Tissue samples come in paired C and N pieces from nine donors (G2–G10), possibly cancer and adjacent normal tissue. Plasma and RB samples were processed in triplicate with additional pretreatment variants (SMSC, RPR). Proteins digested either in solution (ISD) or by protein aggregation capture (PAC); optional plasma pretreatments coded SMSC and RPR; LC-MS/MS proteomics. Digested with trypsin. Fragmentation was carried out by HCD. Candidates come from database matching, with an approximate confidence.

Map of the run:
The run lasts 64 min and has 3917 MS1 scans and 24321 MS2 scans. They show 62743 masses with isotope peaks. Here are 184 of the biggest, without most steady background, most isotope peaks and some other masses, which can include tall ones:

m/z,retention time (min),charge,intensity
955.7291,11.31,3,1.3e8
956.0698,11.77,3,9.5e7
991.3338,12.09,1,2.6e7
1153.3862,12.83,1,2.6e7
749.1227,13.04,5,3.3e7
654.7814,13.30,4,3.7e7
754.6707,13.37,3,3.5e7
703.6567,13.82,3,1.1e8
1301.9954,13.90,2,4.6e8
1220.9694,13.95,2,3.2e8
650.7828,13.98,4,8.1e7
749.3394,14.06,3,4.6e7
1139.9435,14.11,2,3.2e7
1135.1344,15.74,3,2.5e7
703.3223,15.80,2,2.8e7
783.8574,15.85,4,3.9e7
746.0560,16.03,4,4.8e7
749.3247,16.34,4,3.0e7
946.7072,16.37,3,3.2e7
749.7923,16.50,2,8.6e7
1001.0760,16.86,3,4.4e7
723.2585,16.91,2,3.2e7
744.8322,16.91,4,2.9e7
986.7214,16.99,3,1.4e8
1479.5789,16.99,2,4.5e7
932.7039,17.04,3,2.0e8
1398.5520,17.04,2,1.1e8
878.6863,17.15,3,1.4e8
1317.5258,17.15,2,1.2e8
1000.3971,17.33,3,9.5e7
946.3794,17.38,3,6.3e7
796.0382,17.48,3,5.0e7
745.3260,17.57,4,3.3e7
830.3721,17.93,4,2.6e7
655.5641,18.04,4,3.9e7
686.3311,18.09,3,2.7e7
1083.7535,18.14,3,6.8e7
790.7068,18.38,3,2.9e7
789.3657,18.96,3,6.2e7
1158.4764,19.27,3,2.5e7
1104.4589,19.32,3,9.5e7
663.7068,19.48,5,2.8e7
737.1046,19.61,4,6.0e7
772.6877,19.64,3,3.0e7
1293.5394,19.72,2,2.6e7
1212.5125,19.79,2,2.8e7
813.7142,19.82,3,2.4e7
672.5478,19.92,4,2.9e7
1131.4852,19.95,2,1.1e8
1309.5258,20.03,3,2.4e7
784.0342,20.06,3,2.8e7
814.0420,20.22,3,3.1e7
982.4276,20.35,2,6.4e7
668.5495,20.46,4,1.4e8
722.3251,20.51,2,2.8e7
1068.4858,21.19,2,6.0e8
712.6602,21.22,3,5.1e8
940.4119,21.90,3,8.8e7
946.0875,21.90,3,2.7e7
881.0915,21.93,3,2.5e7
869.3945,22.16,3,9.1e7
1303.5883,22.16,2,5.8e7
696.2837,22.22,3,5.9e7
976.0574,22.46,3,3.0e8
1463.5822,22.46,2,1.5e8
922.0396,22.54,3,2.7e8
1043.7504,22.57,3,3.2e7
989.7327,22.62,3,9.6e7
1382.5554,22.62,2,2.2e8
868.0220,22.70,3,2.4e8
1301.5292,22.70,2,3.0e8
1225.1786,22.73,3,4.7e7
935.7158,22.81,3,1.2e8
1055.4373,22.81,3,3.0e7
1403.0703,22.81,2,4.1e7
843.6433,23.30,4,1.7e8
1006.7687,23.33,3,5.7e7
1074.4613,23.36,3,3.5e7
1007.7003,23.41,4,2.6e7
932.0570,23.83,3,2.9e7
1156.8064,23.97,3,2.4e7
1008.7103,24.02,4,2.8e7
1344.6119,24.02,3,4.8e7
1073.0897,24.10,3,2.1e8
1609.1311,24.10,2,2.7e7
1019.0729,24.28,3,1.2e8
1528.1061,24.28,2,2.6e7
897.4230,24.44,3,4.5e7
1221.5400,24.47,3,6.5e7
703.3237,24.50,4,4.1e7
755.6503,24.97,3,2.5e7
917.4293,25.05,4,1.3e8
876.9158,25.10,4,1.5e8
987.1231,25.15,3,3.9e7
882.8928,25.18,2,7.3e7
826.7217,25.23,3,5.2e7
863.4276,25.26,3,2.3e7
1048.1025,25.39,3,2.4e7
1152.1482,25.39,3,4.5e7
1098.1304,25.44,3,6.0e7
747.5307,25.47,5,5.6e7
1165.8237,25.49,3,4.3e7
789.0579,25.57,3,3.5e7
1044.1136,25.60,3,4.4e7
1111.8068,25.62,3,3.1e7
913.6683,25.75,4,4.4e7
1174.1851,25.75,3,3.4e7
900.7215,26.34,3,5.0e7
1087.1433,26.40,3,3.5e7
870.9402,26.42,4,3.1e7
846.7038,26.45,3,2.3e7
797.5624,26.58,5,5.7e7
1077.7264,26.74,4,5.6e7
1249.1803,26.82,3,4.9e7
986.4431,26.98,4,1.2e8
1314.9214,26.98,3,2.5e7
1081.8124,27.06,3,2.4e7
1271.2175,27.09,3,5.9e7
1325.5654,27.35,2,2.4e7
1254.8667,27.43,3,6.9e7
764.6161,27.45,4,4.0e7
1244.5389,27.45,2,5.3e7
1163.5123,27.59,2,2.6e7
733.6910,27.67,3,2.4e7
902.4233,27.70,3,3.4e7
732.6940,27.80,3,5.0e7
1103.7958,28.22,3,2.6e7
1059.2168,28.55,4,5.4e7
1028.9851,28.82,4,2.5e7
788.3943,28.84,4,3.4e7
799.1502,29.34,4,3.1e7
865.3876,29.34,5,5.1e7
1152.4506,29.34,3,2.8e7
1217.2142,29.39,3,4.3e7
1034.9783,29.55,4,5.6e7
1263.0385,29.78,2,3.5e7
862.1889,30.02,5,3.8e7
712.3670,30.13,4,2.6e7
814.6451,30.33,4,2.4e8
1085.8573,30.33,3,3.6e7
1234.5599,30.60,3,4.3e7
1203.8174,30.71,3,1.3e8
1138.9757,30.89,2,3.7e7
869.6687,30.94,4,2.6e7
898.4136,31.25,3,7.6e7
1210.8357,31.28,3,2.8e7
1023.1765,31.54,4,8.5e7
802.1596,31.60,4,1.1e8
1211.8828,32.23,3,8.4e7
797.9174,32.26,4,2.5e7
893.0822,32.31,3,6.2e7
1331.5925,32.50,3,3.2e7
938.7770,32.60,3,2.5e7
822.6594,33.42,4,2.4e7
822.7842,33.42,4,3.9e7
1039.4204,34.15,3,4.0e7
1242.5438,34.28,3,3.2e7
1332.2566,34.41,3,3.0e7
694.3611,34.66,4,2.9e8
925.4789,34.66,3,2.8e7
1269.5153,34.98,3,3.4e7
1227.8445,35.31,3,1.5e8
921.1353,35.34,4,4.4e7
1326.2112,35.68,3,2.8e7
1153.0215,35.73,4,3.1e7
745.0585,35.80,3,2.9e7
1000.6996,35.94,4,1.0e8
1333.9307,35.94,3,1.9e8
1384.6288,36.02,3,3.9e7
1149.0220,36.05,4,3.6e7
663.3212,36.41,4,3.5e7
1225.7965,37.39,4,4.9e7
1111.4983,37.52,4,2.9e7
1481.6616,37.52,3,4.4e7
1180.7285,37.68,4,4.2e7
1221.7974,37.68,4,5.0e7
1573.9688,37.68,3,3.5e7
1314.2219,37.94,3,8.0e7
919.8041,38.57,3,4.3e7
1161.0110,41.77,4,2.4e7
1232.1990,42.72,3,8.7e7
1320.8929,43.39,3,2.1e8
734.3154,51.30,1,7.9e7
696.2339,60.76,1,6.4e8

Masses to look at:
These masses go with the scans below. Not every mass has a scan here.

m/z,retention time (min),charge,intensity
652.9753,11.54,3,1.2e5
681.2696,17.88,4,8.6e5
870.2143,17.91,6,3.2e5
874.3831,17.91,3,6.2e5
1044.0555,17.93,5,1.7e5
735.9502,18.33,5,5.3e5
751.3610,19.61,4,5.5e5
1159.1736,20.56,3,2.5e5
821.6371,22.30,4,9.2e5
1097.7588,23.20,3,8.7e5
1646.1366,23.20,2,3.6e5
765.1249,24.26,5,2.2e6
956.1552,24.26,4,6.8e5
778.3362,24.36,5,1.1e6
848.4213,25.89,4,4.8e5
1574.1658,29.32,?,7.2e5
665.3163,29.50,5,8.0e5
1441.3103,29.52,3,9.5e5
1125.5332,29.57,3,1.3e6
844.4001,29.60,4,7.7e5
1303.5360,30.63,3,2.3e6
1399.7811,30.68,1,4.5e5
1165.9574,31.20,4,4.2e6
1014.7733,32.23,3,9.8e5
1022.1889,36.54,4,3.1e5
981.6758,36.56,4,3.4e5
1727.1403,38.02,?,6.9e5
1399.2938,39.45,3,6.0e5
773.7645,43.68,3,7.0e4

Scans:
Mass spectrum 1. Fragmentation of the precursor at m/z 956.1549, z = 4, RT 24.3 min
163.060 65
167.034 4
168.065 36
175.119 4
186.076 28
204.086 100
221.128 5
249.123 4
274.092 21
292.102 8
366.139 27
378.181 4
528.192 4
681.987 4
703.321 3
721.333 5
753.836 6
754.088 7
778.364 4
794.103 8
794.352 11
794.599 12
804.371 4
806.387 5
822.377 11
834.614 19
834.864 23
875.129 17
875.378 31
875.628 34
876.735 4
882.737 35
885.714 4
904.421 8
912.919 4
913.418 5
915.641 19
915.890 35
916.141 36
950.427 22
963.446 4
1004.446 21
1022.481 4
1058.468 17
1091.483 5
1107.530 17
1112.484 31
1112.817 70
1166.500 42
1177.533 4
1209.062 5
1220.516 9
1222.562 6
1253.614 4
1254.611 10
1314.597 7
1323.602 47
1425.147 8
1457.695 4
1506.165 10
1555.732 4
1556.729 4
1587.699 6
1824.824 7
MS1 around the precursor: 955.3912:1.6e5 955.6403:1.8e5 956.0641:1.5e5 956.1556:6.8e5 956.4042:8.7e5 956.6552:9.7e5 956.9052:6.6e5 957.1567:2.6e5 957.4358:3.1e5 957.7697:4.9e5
Sequences that fit:
1) FTFTSHTPGDHQIC[+57.0215]LHSNSTR with an N-glycan of about 1378 Da, composition not settled, 90%
Ion assignments:
- 175.119: y1
- 249.123: b2
- 721.333: b6
- 822.377: b7
- 1091.483: b10
- 378.181: b3-H2O
- 703.321: b6-H2O
- 804.371: b7-H2O
- 221.128: a2
- 168.065: HexNAc-2H2O oxonium
- 186.076: HexNAc-H2O oxonium
- 204.086: HexNAc oxonium
- 366.139: HexHexNAc oxonium
- 528.192: Hex2HexNAc oxonium
- 794.103: Y4 4+
- 834.614: Y5 4+
- 882.737: Y1 3+
- 950.427: Y2 3+
- 1004.446: Y3 3+
- 1058.468: Y4 3+
- 1112.484: Y5 3+
- 1323.602: Y1 2+
- 1425.147: Y2 2+
- 1506.165: Y3 2+
- 794.352: Y4 4+ iso1
- 794.599: Y4 4+ iso2
- 834.864: Y5 4+ iso1
- 1112.817: Y5 3+ iso1

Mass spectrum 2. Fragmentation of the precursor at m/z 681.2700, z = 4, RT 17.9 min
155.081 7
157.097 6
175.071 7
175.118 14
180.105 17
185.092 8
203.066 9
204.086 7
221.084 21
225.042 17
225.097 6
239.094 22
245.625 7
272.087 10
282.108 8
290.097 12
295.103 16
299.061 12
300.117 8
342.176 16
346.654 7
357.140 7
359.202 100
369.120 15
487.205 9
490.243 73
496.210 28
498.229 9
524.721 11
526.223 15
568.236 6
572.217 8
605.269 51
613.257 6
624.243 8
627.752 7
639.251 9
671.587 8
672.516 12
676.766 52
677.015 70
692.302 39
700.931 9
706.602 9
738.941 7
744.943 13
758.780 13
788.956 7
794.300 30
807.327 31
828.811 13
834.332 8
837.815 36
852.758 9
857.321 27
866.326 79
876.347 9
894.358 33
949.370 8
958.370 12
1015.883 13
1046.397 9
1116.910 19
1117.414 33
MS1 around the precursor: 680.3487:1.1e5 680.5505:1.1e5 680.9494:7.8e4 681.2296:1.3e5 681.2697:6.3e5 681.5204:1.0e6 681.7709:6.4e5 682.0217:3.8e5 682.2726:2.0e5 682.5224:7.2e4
Sequences that fit:
1) SSDVHSSGSSDAHM[+15.9949]DASGPSDSDMPSR, 99%
Ion assignments:
- 175.118: y1
- 359.202: y3
- 180.105: y3 2+
- 490.243: y4
- 245.625: y4 2+
- 605.269: y5
- 692.302: y6
- 346.654: y6 2+
- 807.327: y7
- 894.358: y8
- 496.210: y9 2+
- 524.721: y10 2+
- 568.236: y11 2+
- 175.071: b2
- 290.097: b3
- 526.223: b5
- 613.257: b6
- 1046.397: b11
- 627.752: b13 2+
- 758.780: b15 2+
- 794.300: b16 2+
- 837.815: b17 2+
- 866.326: b18 2+
- 958.370: b20 2+
- 639.251: b20 3+
- 1015.883: b21 2+
- 706.602: b22 3+
- 1116.910: b23 2+
- 744.943: b23 3+
- 342.176: y3-NH3
- 876.347: y8-H2O
- 487.205: y9-H2O 2+
- 272.087: b3-H2O
- 828.811: b17-H2O 2+
- 857.321: b18-H2O 2+
- 949.370: b20-H2O 2+
- 498.229: a5
- 676.766: p-H2O 4+
- 677.015: p-NH3 4+
- 155.081: GP internal
- 157.097: PS-CO internal
- 185.092: PS internal
- 203.066: SD internal
- 225.097: HS internal
- 282.108: PSD-H2O internal
- 300.117: PSD internal
- 357.140: GPSD internal
- 1117.414: b23 2+ iso1

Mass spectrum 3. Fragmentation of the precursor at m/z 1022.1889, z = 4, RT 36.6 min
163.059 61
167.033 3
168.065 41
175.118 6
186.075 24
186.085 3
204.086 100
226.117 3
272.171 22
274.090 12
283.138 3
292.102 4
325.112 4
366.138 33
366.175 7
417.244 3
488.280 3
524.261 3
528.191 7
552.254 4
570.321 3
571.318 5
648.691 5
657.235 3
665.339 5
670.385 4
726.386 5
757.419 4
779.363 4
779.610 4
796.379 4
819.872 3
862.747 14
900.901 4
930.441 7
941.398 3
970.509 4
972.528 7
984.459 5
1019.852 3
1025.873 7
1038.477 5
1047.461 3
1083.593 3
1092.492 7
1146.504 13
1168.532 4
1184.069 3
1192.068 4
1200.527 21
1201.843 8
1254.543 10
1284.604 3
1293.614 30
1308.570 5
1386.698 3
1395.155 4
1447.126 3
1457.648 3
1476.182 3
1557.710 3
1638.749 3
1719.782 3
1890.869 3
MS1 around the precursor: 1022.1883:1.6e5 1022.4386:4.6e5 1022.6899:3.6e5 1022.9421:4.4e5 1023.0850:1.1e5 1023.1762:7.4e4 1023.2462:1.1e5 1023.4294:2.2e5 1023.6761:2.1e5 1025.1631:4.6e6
Sequences that fit:
1) LDHWLMSNSSELMITHALER with an N-glycan of about 1703 Da, composition not settled, 90%
Ion assignments:
- 175.118: y1
- 417.244: y3
- 488.280: y4
- 726.386: y6
- 970.509: y8
- 1083.593: y9
- 1386.698: y12
- 366.175: b3
- 552.254: b4
- 665.339: b5
- 796.379: b6
- 524.261: a4
- 168.065: HexNAc-2H2O oxonium
- 186.075: HexNAc-H2O oxonium
- 204.086: HexNAc oxonium
- 366.138: HexHexNAc oxonium
- 528.191: Hex2HexNAc oxonium
- 862.747: Y1 3+
- 930.441: Y2 3+
- 984.459: Y3 3+
- 1038.477: Y4 3+
- 1092.492: Y5 3+
- 1192.068: Y0 2+
- 1293.614: Y1 2+
- 1395.155: Y2 2+
- 1476.182: Y3 2+

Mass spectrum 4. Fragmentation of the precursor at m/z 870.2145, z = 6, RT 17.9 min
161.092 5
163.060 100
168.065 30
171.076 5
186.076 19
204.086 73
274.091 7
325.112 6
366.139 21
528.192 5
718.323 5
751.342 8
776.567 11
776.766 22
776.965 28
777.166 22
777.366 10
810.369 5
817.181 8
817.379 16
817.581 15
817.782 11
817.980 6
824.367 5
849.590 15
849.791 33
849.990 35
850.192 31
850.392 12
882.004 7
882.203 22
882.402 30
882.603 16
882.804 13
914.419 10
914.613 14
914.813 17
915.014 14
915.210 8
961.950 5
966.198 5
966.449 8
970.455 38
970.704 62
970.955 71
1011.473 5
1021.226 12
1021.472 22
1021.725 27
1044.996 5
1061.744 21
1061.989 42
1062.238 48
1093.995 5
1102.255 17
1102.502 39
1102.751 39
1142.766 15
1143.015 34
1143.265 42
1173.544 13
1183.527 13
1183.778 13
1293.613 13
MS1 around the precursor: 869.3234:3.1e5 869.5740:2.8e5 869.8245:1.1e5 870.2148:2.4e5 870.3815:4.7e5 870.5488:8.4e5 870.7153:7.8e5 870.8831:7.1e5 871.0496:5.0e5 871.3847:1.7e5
Sequences that fit: unassigned

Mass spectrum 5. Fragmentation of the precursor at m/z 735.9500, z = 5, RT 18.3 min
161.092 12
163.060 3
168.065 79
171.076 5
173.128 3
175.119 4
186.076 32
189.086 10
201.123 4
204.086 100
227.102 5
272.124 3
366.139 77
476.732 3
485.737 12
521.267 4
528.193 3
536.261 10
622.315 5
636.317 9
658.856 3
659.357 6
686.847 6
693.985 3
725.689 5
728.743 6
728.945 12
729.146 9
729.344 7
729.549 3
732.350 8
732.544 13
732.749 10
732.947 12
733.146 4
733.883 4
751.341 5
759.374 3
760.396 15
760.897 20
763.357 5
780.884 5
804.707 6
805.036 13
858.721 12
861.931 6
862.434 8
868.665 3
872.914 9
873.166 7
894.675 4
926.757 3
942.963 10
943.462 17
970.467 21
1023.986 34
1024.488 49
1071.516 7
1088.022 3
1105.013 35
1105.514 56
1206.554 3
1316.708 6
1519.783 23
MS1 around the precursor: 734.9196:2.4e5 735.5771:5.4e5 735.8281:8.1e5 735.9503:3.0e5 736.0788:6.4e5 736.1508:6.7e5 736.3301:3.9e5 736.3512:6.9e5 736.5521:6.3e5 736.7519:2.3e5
Sequences that fit:
1) TSTSLHSHTSSTHHPEVTSTSTTSITPNHTSTGTR, 90%
Ion assignments:
- 175.119: y1
- 521.267: y5
- 622.315: y6
- 759.374: y7
- 970.467: y9
- 485.737: y9 2+
- 1071.516: y10
- 536.261: y10 2+
- 636.317: y12 2+
- 686.847: y13 2+
- 780.884: y15 2+
- 1088.022: y21 2+
- 725.689: y21 3+
- 189.086: b2
- 476.732: b9 2+
- 751.341: b14 2+
- 171.076: b2-H2O
- 272.124: b3-H2O
- 161.092: a2
- 732.350: p-H2O 5+
- 732.544: p-NH3 5+
- 732.749: p-NH3 5+ iso1
- 732.947: p-NH3 5+ iso2
- 733.146: p-NH3 5+ iso3

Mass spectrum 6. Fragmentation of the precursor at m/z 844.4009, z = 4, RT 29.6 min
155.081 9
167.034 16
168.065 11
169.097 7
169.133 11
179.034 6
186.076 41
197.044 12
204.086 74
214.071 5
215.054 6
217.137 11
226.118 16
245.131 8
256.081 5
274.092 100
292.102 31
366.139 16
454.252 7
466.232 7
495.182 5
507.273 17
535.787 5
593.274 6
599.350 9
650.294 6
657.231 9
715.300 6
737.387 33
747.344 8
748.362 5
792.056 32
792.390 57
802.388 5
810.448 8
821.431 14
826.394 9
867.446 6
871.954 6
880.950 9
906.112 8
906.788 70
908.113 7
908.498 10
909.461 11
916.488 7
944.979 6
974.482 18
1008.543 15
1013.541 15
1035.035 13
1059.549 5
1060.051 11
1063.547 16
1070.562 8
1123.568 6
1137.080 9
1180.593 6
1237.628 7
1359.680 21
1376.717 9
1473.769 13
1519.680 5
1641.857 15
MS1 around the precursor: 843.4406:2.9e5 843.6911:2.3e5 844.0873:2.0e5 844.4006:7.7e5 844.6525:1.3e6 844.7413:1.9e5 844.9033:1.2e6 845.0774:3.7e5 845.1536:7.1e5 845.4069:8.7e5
Sequences that fit:
1) IMNSFGPSAATPAPPGVDTPPPSRPEK + O-linked sugar of composition HexNAc1Hex1NeuAc1 (+656.228 Da) (site open), 90%
Ion assignments:
- 810.448: y7
- 454.252: y8 2+
- 1008.543: y9
- 1123.568: y10
- 1376.717: y13
- 1473.769: y14
- 737.387: y14 2+
- 1641.857: y16
- 821.431: y16 2+
- 871.954: y17 2+
- 1035.035: y21 2+
- 1063.547: y22 2+
- 1137.080: y23 2+
- 1180.593: y24 2+
- 1237.628: y25 2+
- 245.131: b2
- 593.274: b5
- 650.294: b6
- 747.344: b7
- 1359.680: y13-NH3
- 217.137: a2
- 168.065: HexNAc-2H2O oxonium
- 186.076: HexNAc-H2O oxonium
- 204.086: HexNAc oxonium
- 274.092: NeuAc-H2O oxonium
- 292.102: NeuAc oxonium
- 366.139: HexHexNAc oxonium
- 657.231: HexHexNAcNeuAc oxonium
- 906.788: Y0 3+
- 974.482: Y1 3+
- 155.081: GP internal
- 169.097: PA internal
- 466.232: PPGVD internal

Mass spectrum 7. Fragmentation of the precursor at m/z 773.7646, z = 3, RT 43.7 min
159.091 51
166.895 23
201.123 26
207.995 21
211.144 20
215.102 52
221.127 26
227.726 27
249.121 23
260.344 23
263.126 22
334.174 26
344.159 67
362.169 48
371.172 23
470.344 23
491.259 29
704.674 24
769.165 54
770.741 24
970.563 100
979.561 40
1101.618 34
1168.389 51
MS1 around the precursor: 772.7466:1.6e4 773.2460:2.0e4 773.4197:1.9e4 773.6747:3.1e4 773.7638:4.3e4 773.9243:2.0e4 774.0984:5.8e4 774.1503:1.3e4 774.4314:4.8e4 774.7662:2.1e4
Sequences that fit:
1) [+42.0106]-ATFVELSTKAKMPIVGLGTWK, 90%
Ion assignments:
- 491.259: y4
- 970.563: y9
- 1101.618: y10
- 979.561: y18 2+
- 215.102: b2
- 362.169: b3
- 344.159: b3-H2O
- 334.174: a3
- 201.123: LS internal
- 211.144: PI internal
- 221.127: TF-CO internal
- 249.121: TF internal
- 159.091: imm(W)

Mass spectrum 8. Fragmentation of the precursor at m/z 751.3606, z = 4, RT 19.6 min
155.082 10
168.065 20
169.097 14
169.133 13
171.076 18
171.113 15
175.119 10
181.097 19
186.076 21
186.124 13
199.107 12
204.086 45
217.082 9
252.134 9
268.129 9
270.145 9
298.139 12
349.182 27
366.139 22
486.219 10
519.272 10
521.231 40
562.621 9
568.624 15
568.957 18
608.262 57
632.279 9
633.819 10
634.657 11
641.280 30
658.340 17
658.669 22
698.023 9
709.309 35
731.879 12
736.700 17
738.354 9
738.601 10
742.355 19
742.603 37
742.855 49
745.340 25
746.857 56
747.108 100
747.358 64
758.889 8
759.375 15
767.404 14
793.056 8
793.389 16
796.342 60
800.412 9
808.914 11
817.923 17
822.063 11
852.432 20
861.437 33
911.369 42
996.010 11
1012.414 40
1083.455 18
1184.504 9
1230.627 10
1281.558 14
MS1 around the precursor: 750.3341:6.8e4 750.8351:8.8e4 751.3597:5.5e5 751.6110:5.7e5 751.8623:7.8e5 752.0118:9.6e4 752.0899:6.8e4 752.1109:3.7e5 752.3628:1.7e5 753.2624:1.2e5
Sequences that fit:
1) QEKPAEK[+57.0215]PAETPVATSPTATDSTSGDSSR, 20%
2) QEK[+57.0215]PAEKPAETPVATSPTATDSTSGDSSR, 20%
3) QEKPAEKPAE[+57.0215]TPVATSPTATDSTSGDSSR, 10%
4) QE[+57.0215]KPAEKPAETPVATSPTATDSTSGDSSR, 10%
Too few site-determining ions to place the modification firmly.
Ion assignments, taking the likeliest candidate:
- 175.119: y1
- 349.182: y3
- 521.231: y5
- 608.262: y6
- 709.309: y7
- 796.342: y8
- 911.369: y9
- 1012.414: y10
- 1083.455: y11
- 1184.504: y12
- 1281.558: y13
- 641.280: y13 2+
- 633.819: b11 2+
- 731.879: b13 2+
- 767.404: b14 2+
- 817.923: b15 2+
- 861.437: b16 2+
- 996.010: b19 2+
- 698.023: b20 3+
- 632.279: y13-H2O 2+
- 758.889: b14-NH3 2+
- 808.914: b15-H2O 2+
- 852.432: b16-H2O 2+
- 746.857: p-H2O 4+
- 747.108: p-NH3 4+
- 169.097: PA internal
- 171.113: VA internal
- 181.097: TP-H2O internal
- 199.107: TP internal
- 217.082: TD internal
- 252.134: PTA-H2O internal
- 270.145: PTA internal
- 298.139: PAE internal
- 486.219: PTATD internal
- 747.358: p-NH3 4+ iso1

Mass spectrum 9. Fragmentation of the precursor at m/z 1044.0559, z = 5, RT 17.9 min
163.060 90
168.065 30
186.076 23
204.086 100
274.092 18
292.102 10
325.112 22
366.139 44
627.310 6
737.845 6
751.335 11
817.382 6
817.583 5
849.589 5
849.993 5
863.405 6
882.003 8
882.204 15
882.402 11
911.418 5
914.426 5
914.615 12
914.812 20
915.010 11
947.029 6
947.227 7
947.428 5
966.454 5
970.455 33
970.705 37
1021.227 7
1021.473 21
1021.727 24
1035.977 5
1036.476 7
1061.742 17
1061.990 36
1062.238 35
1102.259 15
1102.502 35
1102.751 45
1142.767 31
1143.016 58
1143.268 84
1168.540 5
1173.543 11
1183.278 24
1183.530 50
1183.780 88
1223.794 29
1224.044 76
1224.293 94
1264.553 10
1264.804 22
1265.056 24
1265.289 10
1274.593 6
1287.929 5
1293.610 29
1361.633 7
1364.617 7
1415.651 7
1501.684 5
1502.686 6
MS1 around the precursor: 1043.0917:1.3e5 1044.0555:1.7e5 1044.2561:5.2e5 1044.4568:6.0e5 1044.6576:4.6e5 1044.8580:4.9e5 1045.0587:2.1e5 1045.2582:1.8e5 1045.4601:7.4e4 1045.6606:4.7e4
Sequences that fit: none found

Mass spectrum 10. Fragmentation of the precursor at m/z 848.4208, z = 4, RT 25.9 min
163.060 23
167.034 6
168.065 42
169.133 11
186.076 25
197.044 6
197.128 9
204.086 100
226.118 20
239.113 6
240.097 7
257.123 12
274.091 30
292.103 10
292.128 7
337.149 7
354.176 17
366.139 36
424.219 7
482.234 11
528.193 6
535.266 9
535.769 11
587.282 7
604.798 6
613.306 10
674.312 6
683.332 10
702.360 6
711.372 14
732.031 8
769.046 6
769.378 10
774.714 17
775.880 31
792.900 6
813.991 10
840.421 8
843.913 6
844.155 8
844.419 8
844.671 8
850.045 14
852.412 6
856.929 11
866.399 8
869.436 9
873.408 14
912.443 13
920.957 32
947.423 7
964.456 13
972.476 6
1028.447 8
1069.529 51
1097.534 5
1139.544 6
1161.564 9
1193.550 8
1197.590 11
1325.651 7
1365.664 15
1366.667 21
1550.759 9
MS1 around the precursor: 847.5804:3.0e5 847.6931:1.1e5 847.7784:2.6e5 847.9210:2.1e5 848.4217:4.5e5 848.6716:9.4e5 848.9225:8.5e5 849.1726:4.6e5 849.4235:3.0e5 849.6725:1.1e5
Sequences that fit:
1) QQQPHHIPTSAPVYQQPQQQPVAQSYGGYK, 98%
Ion assignments:
- 424.219: y4
- 587.282: y5
- 674.312: y6
- 873.408: y8
- 972.476: y9
- 1069.529: y10
- 535.266: y10 2+
- 1197.590: y11
- 1325.651: y12
- 1550.759: y14
- 775.880: y14 2+
- 257.123: b2
- 482.234: b4
- 869.436: b7
- 613.306: b11 2+
- 711.372: b13 2+
- 792.900: b14 2+
- 856.929: b15 2+
- 920.957: b16 2+
- 1097.534: b19 2+
- 732.031: b19 3+
- 1161.564: b20 2+
- 774.714: b20 3+
- 239.113: b2-H2O
- 240.097: b2-NH3
- 852.412: b7-NH3
- 604.798: b11-NH3 2+
- 702.360: b13-H2O 2+
- 912.443: b16-NH3 2+
- 843.913: p-H2O 4+
- 844.155: p-NH3 4+
- 169.133: PV-CO internal
- 197.128: PV internal
- 226.118: QP internal
- 292.128: YQ internal
- 354.176: QQP internal
- 535.769: y10 2+ iso1

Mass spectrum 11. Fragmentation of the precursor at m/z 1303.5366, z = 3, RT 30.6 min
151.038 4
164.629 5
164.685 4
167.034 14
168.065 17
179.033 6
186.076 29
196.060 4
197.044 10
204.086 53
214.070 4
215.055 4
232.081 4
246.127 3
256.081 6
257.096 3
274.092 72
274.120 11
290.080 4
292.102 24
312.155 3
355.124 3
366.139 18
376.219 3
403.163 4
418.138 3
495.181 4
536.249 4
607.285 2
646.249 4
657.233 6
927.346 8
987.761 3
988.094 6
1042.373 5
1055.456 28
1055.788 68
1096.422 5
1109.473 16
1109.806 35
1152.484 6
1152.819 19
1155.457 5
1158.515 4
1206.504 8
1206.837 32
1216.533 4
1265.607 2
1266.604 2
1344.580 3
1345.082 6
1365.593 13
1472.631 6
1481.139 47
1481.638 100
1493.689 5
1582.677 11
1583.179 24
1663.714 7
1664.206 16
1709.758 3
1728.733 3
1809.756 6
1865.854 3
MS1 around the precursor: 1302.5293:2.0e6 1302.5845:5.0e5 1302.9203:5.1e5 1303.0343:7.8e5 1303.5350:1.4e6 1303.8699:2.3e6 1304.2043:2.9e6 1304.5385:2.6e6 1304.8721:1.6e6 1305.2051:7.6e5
Sequences that fit:
1) LC[+57.0215]EQDSTFDGVTDKPILDC[+57.0215]C[+57.0215]AC[+57.0215]GTAK plus O-linked sugar of composition HexNAc1Hex1NeuAc2 (+947.323 Da), site not determined, 90%
Ion assignments:
- 376.219: y4
- 536.249: y5
- 607.285: y6
- 927.346: y8
- 1042.373: y9
- 1155.457: y10
- 1365.593: y12
- 1493.689: y13
- 1709.758: y15
- 1865.854: y17
- 1158.515: y21 2+
- 1344.580: y24 2+
- 274.120: b2
- 403.163: b3
- 646.249: b5
- 1096.422: b9
- 246.127: a2
- 168.065: HexNAc-2H2O oxonium
- 186.076: HexNAc-H2O oxonium
- 204.086: HexNAc oxonium
- 274.092: NeuAc-H2O oxonium
- 292.102: NeuAc oxonium
- 366.139: HexHexNAc oxonium
- 657.233: HexHexNAcNeuAc oxonium
- 987.761: Y0 3+
- 1481.139: Y0 2+
- 1582.677: Y1 2+
- 290.080: C[+57.0215]E internal
- 418.138: C[+57.0215]EQ internal
- 988.094: Y0 3+ iso1
- 1345.082: y24 2+ iso1
- 1481.638: Y0 2+ iso1
- 1583.179: Y1 2+ iso1

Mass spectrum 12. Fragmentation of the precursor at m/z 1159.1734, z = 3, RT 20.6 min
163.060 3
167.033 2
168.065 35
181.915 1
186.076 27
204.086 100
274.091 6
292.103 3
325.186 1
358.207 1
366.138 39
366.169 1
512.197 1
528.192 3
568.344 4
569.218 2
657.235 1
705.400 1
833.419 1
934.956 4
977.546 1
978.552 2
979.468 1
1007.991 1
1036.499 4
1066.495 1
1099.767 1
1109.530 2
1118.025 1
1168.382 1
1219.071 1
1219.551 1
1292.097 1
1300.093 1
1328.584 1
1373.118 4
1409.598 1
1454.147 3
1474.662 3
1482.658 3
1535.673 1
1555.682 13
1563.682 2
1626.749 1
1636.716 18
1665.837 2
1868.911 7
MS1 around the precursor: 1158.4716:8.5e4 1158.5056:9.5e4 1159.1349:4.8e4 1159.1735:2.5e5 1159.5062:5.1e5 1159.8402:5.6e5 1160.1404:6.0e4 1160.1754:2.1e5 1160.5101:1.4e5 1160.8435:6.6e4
Sequences that fit:
1) VTGLNC[+57.0215]TTNHPINPK plus an N-glycan near 1810 Da; its composition is open, 90%
Ion assignments:
- 358.207: y3
- 568.344: y5
- 705.400: y6
- 168.065: HexNAc-2H2O oxonium
- 186.076: HexNAc-H2O oxonium
- 204.086: HexNAc oxonium
- 366.138: HexHexNAc oxonium
- 512.197: HexHexNAcFuc oxonium
- 528.192: Hex2HexNAc oxonium
- 833.419: Y0 2+
- 934.956: Y1 2+
- 1007.991: Y1+Fuc 2+
- 1036.499: Y2 2+
- 1109.530: Y2+Fuc 2+
- 1665.837: Y0
- 1868.911: Y1
- 325.186: PIN internal

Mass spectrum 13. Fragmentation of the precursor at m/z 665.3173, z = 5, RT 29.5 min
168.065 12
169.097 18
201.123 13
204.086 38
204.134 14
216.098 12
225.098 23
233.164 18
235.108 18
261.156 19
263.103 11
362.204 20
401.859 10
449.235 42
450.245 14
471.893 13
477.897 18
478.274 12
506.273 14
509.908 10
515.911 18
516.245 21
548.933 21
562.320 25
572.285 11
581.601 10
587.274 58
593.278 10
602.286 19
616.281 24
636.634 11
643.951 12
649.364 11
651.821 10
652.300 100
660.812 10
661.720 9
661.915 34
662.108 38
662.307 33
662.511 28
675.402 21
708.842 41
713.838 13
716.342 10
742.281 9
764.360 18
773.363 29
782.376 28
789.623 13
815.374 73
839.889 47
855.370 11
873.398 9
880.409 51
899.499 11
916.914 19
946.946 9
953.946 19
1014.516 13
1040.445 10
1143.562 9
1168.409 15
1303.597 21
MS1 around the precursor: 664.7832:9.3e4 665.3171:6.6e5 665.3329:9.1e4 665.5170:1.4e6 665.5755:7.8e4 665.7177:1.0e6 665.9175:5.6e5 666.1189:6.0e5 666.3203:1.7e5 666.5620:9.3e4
Sequences that fit:
1) APSHIYGGHSSHVTNVDFLC[+57.0215]EDSHLISTGGK, 99%
Ion assignments:
- 204.134: y2
- 261.156: y3
- 362.204: y4
- 449.235: y5
- 562.320: y6
- 675.402: y7
- 899.499: y9
- 1014.516: y10
- 1143.562: y11
- 572.285: y11 2+
- 1303.597: y12
- 652.300: y12 2+
- 708.842: y13 2+
- 782.376: y14 2+
- 839.889: y15 2+
- 169.097: b2
- 506.273: b5
- 616.281: b12 2+
- 716.342: b14 2+
- 477.897: b14 3+
- 773.363: b15 2+
- 515.911: b15 3+
- 548.933: b16 3+
- 880.409: b17 2+
- 587.274: b17 3+
- 953.946: b18 2+
- 764.360: b15-H2O 2+
- 478.274: a5
- 661.720: p-H2O 5+
- 661.915: p-NH3 5+
- 201.123: VT internal
- 216.098: TN internal
- 225.098: SH internal
- 235.108: DF-CO internal
- 263.103: DF internal
- 516.245: b15 3+ iso1

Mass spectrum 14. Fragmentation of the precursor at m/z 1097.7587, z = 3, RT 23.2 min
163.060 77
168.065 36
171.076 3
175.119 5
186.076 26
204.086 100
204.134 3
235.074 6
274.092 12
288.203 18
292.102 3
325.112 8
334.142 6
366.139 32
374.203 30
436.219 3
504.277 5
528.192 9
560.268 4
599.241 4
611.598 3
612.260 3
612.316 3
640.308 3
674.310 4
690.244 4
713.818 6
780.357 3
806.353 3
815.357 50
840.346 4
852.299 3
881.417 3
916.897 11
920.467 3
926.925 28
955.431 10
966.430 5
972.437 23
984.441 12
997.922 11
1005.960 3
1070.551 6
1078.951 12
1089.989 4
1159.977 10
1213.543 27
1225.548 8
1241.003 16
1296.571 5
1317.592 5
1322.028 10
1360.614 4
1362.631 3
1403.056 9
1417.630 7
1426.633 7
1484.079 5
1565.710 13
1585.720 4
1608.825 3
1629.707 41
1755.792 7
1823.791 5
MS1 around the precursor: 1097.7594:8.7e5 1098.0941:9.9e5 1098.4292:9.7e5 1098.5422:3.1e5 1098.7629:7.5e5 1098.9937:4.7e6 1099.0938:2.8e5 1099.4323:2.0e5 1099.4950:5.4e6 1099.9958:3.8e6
Sequences that fit:
1) M[+15.9949]SVC[+57.0215]TDNVTDLR carrying about 1865 Da of N-glycan of unsettled composition, 90%
Ion assignments:
- 175.119: y1
- 288.203: y2
- 504.277: y4
- 235.074: b2
- 334.142: b3
- 171.076: b2-CH4SO
- 168.065: HexNAc-2H2O oxonium
- 186.076: HexNAc-H2O oxonium
- 204.086: HexNAc oxonium
- 366.139: HexHexNAc oxonium
- 528.192: Hex2HexNAc oxonium
- 611.598: Y2 3+
- 713.818: Y0 2+
- 815.357: Y1 2+
- 916.897: Y2 2+
- 997.922: Y3 2+
- 1078.951: Y4 2+
- 1159.977: Y5 2+
- 1426.633: Y0
- 1629.707: Y1

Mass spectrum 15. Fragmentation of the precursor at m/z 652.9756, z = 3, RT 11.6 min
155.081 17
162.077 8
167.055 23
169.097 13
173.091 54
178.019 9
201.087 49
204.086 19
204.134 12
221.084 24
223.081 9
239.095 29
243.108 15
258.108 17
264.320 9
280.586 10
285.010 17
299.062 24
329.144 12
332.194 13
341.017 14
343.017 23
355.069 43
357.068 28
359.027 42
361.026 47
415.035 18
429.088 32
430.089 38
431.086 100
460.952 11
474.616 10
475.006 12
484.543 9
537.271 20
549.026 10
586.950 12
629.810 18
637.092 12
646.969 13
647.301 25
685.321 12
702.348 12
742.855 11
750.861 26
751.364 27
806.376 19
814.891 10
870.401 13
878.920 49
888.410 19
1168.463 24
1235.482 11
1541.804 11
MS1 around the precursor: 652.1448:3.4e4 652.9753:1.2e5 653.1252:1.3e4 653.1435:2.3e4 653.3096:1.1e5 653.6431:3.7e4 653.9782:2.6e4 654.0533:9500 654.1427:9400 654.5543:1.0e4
Sequences that fit:
1) AEGAQNQGQK[+57.0215]GEGAQNQGK, 65%
2) AEGAQNQGQKGE[+57.0215]GAQNQGK, 10%
Too few site-determining ions to place the modification firmly.
Ion assignments, taking the likeliest candidate:
- 204.134: y2
- 332.194: y3
- 702.348: y7
- 888.410: y9
- 537.271: y10 2+
- 629.810: y12 2+
- 750.861: y14 2+
- 814.891: y15 2+
- 878.920: y17 2+
- 201.087: b2
- 258.108: b3
- 329.144: b4
- 685.321: y7-NH3
- 870.401: y9-H2O
- 806.376: y15-NH3 2+
- 173.091: a2
- 646.969: p-H2O 3+
- 647.301: p-NH3 3+
- 751.364: y14 2+ iso1

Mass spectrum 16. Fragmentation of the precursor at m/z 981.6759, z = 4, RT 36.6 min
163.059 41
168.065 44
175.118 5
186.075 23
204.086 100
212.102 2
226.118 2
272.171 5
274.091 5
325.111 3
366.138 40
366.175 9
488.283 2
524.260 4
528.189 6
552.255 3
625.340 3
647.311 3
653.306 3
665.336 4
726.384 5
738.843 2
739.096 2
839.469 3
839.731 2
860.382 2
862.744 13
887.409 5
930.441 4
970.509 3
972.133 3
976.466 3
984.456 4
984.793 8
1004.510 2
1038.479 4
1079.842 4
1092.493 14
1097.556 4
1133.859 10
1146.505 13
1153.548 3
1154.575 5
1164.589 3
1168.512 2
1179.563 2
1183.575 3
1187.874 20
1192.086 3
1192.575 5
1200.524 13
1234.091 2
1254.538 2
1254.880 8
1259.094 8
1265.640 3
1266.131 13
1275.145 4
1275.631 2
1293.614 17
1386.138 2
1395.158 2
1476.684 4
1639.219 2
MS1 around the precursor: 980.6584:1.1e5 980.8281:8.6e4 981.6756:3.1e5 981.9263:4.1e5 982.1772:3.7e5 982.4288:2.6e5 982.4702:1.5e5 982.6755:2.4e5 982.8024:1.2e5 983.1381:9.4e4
Sequences that fit:
1) LDHWLMSN[+1540.5285]SSELMITHALER, 90%
Ion assignments:
- 175.118: y1
- 488.283: y4
- 625.340: y5
- 726.384: y6
- 839.469: y7
- 970.509: y8
- 366.175: b3
- 552.255: b4
- 665.336: b5
- 524.260: a4
- 168.065: HexNAc-2H2O oxonium
- 186.075: HexNAc-H2O oxonium
- 204.086: HexNAc oxonium
- 366.138: HexHexNAc oxonium
- 528.189: Hex2HexNAc oxonium
- 647.311: Y1 4+
- 862.744: Y1 3+
- 930.441: Y2 3+
- 984.456: Y3 3+
- 1038.479: Y4 3+
- 1092.493: Y5 3+
- 1293.614: Y1 2+
- 1395.158: Y2 2+
- 984.793: Y3 3+ iso1

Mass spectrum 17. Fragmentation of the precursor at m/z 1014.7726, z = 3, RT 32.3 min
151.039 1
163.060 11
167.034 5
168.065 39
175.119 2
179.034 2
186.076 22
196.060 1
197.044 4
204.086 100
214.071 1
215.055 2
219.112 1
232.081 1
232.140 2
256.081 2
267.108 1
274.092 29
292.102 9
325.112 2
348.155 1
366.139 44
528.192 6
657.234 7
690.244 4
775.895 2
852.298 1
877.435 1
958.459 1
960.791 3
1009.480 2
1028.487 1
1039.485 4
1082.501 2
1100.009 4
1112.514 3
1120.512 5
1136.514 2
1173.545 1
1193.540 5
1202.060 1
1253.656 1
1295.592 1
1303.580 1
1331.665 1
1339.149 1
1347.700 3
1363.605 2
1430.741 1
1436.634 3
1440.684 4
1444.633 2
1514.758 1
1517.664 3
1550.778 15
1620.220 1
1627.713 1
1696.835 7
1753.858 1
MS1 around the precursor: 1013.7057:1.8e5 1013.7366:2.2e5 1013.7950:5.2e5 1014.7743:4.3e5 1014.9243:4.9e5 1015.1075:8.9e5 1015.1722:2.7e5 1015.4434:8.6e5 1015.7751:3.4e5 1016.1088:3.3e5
Sequences that fit: no reliable match

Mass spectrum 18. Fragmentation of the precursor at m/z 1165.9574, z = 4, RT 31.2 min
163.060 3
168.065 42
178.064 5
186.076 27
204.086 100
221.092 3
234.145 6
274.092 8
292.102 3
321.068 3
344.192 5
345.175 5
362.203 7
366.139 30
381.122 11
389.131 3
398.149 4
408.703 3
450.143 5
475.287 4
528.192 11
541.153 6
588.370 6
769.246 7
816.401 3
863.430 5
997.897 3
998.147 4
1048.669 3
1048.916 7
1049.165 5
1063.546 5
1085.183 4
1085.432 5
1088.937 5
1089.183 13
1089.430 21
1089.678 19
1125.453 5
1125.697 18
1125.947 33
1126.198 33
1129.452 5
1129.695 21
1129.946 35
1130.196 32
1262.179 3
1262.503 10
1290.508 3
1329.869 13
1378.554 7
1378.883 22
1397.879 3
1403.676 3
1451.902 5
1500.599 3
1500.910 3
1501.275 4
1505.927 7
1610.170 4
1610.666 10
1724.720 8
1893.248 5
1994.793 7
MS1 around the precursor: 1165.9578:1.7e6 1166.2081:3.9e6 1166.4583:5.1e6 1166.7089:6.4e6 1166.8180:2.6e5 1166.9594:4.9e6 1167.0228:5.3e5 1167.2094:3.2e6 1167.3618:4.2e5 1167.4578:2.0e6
Sequences that fit:
1) YGC[+57.0215]C[+57.0215]PMPNATC[+57.0215]C[+57.0215]SDHLHC[+57.0215]C[+57.0215]PQDTVC[+57.0215]DLIQSK carrying about 876 Da of N-glycan of unsettled composition, 90%
Ion assignments:
- 234.145: y2
- 362.203: y3
- 475.287: y4
- 588.370: y5
- 863.430: y7
- 1063.546: y9
- 1403.676: y12
- 221.092: b2
- 381.122: b3
- 541.153: b4
- 769.246: b6
- 344.192: y3-H2O
- 345.175: y3-NH3
- 168.065: HexNAc-2H2O oxonium
- 186.076: HexNAc-H2O oxonium
- 204.086: HexNAc oxonium
- 366.139: HexHexNAc oxonium
- 528.192: Hex2HexNAc oxonium
- 1088.937: Y3 4+
- 1329.869: Y1 3+
- 1378.554: Y1+Fuc 3+
- 321.068: C[+57.0215]C[+57.0215] internal
- 389.131: C[+57.0215]PM internal
- 1089.183: Y3 4+ iso1
- 1089.430: Y3 4+ iso2
- 1089.678: Y3 4+ iso3
- 1378.883: Y1+Fuc 3+ iso1

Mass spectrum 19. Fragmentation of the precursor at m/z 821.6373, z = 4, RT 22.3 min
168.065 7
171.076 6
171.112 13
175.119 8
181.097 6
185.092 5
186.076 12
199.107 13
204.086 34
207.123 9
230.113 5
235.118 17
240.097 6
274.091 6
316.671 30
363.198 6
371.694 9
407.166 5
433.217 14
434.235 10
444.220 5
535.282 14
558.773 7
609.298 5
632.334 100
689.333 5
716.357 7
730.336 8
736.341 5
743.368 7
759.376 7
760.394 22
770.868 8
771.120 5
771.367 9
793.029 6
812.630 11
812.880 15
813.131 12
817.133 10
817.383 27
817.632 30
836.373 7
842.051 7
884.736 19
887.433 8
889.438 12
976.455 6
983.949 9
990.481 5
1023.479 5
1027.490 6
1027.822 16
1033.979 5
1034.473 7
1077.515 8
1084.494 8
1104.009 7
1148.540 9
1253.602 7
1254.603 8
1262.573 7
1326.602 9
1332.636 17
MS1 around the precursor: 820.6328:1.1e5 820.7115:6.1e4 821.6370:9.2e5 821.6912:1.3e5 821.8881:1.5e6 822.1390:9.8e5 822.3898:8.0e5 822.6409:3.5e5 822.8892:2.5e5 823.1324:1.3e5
Sequences that fit:
1) PTPHPTGAQTQTTFTTHM[+15.9949]PSASTEQPTATSR, 90%
2) PTPHPTGAQTQTTFTTH[+15.9949]MPSASTEQPTATSR, 10%
Too few site-determining ions to place the modification firmly.
Ion assignments, taking the likeliest candidate:
- 175.119: y1
- 363.198: y3
- 434.235: y4
- 535.282: y5
- 632.334: y6
- 316.671: y6 2+
- 760.394: y7
- 889.438: y8
- 990.481: y9
- 1077.515: y10
- 1332.636: y13
- 1033.979: y19 2+
- 1084.494: y20 2+
- 199.107: b2
- 433.217: b4
- 759.376: b8
- 887.433: b9
- 444.220: b9 2+
- 558.773: b11 2+
- 609.298: b12 2+
- 976.455: b18 2+
- 1104.009: b21 2+
- 736.341: b21 3+
- 1262.573: b24 2+
- 842.051: b24 3+
- 1326.602: b25 2+
- 884.736: b25 3+
- 743.368: y7-NH3
- 371.694: y7-H2O 2+
- 181.097: b2-H2O
- 171.112: a2
- 817.133: p-H2O 4+
- 817.383: p-NH3 4+
- 185.092: PS internal
- 207.123: PH-CO internal
- 230.113: QT internal
- 235.118: PH internal
- 817.632: p-NH3 4+ iso1
- 1034.473: y19 2+ iso1

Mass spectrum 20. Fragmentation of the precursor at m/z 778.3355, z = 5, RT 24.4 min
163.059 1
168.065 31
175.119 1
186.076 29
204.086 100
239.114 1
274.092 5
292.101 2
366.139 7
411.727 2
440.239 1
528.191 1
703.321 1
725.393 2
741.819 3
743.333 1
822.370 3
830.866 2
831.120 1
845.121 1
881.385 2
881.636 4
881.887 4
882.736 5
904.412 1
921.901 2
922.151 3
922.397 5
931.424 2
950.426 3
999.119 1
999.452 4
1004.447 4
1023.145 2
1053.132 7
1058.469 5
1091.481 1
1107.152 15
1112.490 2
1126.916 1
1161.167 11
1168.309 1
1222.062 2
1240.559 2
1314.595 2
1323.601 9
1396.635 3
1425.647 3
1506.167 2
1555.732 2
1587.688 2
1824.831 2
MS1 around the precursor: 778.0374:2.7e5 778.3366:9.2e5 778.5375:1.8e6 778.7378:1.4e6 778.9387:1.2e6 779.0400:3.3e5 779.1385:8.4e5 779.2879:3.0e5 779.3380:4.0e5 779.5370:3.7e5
Sequences that fit: no peptide assigned

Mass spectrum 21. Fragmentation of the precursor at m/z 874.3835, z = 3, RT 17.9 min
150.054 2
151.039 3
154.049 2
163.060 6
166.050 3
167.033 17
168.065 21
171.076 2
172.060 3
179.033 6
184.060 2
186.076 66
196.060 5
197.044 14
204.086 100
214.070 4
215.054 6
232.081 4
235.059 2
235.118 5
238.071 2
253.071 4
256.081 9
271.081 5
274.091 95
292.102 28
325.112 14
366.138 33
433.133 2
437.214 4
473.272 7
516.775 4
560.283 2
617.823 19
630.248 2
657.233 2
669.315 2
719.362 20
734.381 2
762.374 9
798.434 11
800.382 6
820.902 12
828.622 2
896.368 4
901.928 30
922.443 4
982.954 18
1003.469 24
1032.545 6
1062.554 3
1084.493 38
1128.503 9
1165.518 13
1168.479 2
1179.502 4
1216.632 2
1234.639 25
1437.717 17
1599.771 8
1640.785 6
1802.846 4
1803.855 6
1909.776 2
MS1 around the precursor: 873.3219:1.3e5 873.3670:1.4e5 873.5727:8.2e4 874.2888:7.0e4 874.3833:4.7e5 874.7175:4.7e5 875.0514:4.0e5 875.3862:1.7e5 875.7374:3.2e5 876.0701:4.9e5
Sequences that fit: unidentified

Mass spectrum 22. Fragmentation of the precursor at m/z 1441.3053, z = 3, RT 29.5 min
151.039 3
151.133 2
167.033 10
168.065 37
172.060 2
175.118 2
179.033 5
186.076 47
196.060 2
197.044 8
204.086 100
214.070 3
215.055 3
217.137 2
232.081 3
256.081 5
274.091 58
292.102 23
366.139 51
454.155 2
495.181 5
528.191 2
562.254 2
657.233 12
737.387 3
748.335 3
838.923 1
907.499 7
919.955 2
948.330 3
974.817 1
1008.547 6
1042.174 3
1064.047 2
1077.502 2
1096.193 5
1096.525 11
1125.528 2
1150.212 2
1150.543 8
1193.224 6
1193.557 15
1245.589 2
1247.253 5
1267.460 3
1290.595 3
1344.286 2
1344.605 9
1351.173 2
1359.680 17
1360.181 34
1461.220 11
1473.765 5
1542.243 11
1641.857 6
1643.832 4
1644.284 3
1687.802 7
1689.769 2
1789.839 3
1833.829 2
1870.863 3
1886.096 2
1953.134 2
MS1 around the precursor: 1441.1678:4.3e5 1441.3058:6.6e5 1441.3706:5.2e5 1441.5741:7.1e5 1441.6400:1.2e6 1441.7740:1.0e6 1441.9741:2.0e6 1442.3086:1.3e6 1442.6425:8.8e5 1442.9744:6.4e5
Sequences that fit: unknown

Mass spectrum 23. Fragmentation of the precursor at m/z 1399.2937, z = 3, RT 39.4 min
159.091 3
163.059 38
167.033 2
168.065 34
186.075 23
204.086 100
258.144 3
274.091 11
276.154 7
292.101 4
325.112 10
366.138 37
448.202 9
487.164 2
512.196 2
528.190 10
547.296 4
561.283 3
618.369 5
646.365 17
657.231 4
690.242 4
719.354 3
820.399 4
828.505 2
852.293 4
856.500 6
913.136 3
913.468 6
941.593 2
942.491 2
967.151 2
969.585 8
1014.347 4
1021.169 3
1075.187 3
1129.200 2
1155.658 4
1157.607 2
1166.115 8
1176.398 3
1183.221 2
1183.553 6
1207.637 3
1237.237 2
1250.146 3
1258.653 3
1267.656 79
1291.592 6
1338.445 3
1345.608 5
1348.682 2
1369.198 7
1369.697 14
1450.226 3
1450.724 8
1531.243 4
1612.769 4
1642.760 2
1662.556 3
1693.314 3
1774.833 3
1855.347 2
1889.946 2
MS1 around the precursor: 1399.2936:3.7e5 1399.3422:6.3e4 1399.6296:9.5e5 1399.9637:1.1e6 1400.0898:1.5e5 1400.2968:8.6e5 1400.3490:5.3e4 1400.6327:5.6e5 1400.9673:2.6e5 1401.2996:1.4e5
Sequences that fit:
1) RNYIVPILWLNETGTIGDEK with an N-glycan of about 1865 Da, composition not settled, 90%
Ion assignments:
- 276.154: y2
- 448.202: y4
- 561.283: y5
- 719.354: y7
- 820.399: y8
- 547.296: b4
- 646.365: b5
- 856.500: b7
- 969.585: b8
- 1155.658: b9
- 258.144: y2-H2O
- 618.369: a5
- 828.505: a7
- 941.593: a8
- 168.065: HexNAc-2H2O oxonium
- 186.075: HexNAc-H2O oxonium
- 204.086: HexNAc oxonium
- 366.138: HexHexNAc oxonium
- 528.190: Hex2HexNAc oxonium
- 913.136: Y2 3+
- 967.151: Y3 3+
- 1021.169: Y4 3+
- 1075.187: Y5 3+
- 1166.115: Y0 2+
- 1267.656: Y1 2+
- 1369.198: Y2 2+
- 1450.226: Y3 2+
- 1531.243: Y4 2+
- 159.091: imm(W)
- 913.468: Y2 3+ iso1
- 1369.697: Y2 2+ iso1
- 1450.724: Y3 2+ iso1

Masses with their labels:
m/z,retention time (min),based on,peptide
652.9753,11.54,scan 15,AEGAQNQGQK[+57.0215]GEGAQNQGK (uncertain)
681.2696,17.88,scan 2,SSDVHSSGSSDAHM[+15.9949]DASGPSDSDMPSR
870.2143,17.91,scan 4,no label
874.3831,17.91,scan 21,no label
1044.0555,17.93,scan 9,no label
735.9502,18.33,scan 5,TSTSLHSHTSSTHHPEVTSTSTTSITPNHTSTGTR
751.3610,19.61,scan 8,QEKPAEK[+57.0215]PAETPVATSPTATDSTSGDSSR (only a guess)
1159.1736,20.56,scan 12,VTGLNC[+57.0215]TTNHPINPK plus an N-glycan near 1810 Da; its composition is open
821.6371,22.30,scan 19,PTPHPTGAQTQTTFTTHM[+15.9949]PSASTEQPTATSR (site uncertain)
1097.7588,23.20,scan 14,"M[+15.9949]SVC[+57.0215]TDNVTDLR, glycosylated (about 1865 Da of glycan, composition uncertain)"
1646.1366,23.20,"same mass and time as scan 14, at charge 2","M[+15.9949]SVC[+57.0215]TDNVTDLR with an N-glycan of about 1865 Da, composition not settled"
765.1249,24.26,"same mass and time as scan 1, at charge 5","FTFTSHTPGDHQIC[+57.0215]LHSNSTR with an N-glycan of about 1378 Da, composition not settled"
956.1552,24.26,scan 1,"FTFTSHTPGDHQIC[+57.0215]LHSNSTR, glycosylated (about 1378 Da of glycan, composition uncertain)"
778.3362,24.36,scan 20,no label
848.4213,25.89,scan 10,QQQPHHIPTSAPVYQQPQQQPVAQSYGGYK
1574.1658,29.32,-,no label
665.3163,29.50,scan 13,APSHIYGGHSSHVTNVDFLC[+57.0215]EDSHLISTGGK
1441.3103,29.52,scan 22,no label
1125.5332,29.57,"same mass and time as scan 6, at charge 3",IMNSFGPSAATPAPPGVDTPPPSRPEK with O-linked sugar of composition HexNAc1Hex1NeuAc1 (+656.228 Da); the site is not settled
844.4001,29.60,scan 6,"IMNSFGPSAATPAPPGVDTPPPSRPEK plus O-linked sugar of composition HexNAc1Hex1NeuAc1 (+656.228 Da), site not determined"
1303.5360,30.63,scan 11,LC[+57.0215]EQDSTFDGVTDKPILDC[+57.0215]C[+57.0215]AC[+57.0215]GTAK with O-linked sugar of composition HexNAc1Hex1NeuAc2 (+947.323 Da) (unlocalised)
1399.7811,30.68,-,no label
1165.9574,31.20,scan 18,"YGC[+57.0215]C[+57.0215]PMPNATC[+57.0215]C[+57.0215]SDHLHC[+57.0215]C[+57.0215]PQDTVC[+57.0215]DLIQSK, glycosylated (about 876 Da of glycan, composition uncertain)"
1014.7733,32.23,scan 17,no label
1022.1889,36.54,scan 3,"LDHWLMSNSSELMITHALER, glycosylated (about 1703 Da of glycan, composition uncertain)"
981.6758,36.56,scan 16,LDHWLMSN[+1540.5285]SSELMITHALER
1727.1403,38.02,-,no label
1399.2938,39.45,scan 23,"RNYIVPILWLNETGTIGDEK with an N-glycan of about 1865 Da, composition not settled"
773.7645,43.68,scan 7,[+42.0106]-ATFVELSTKAKMPIVGLGTWK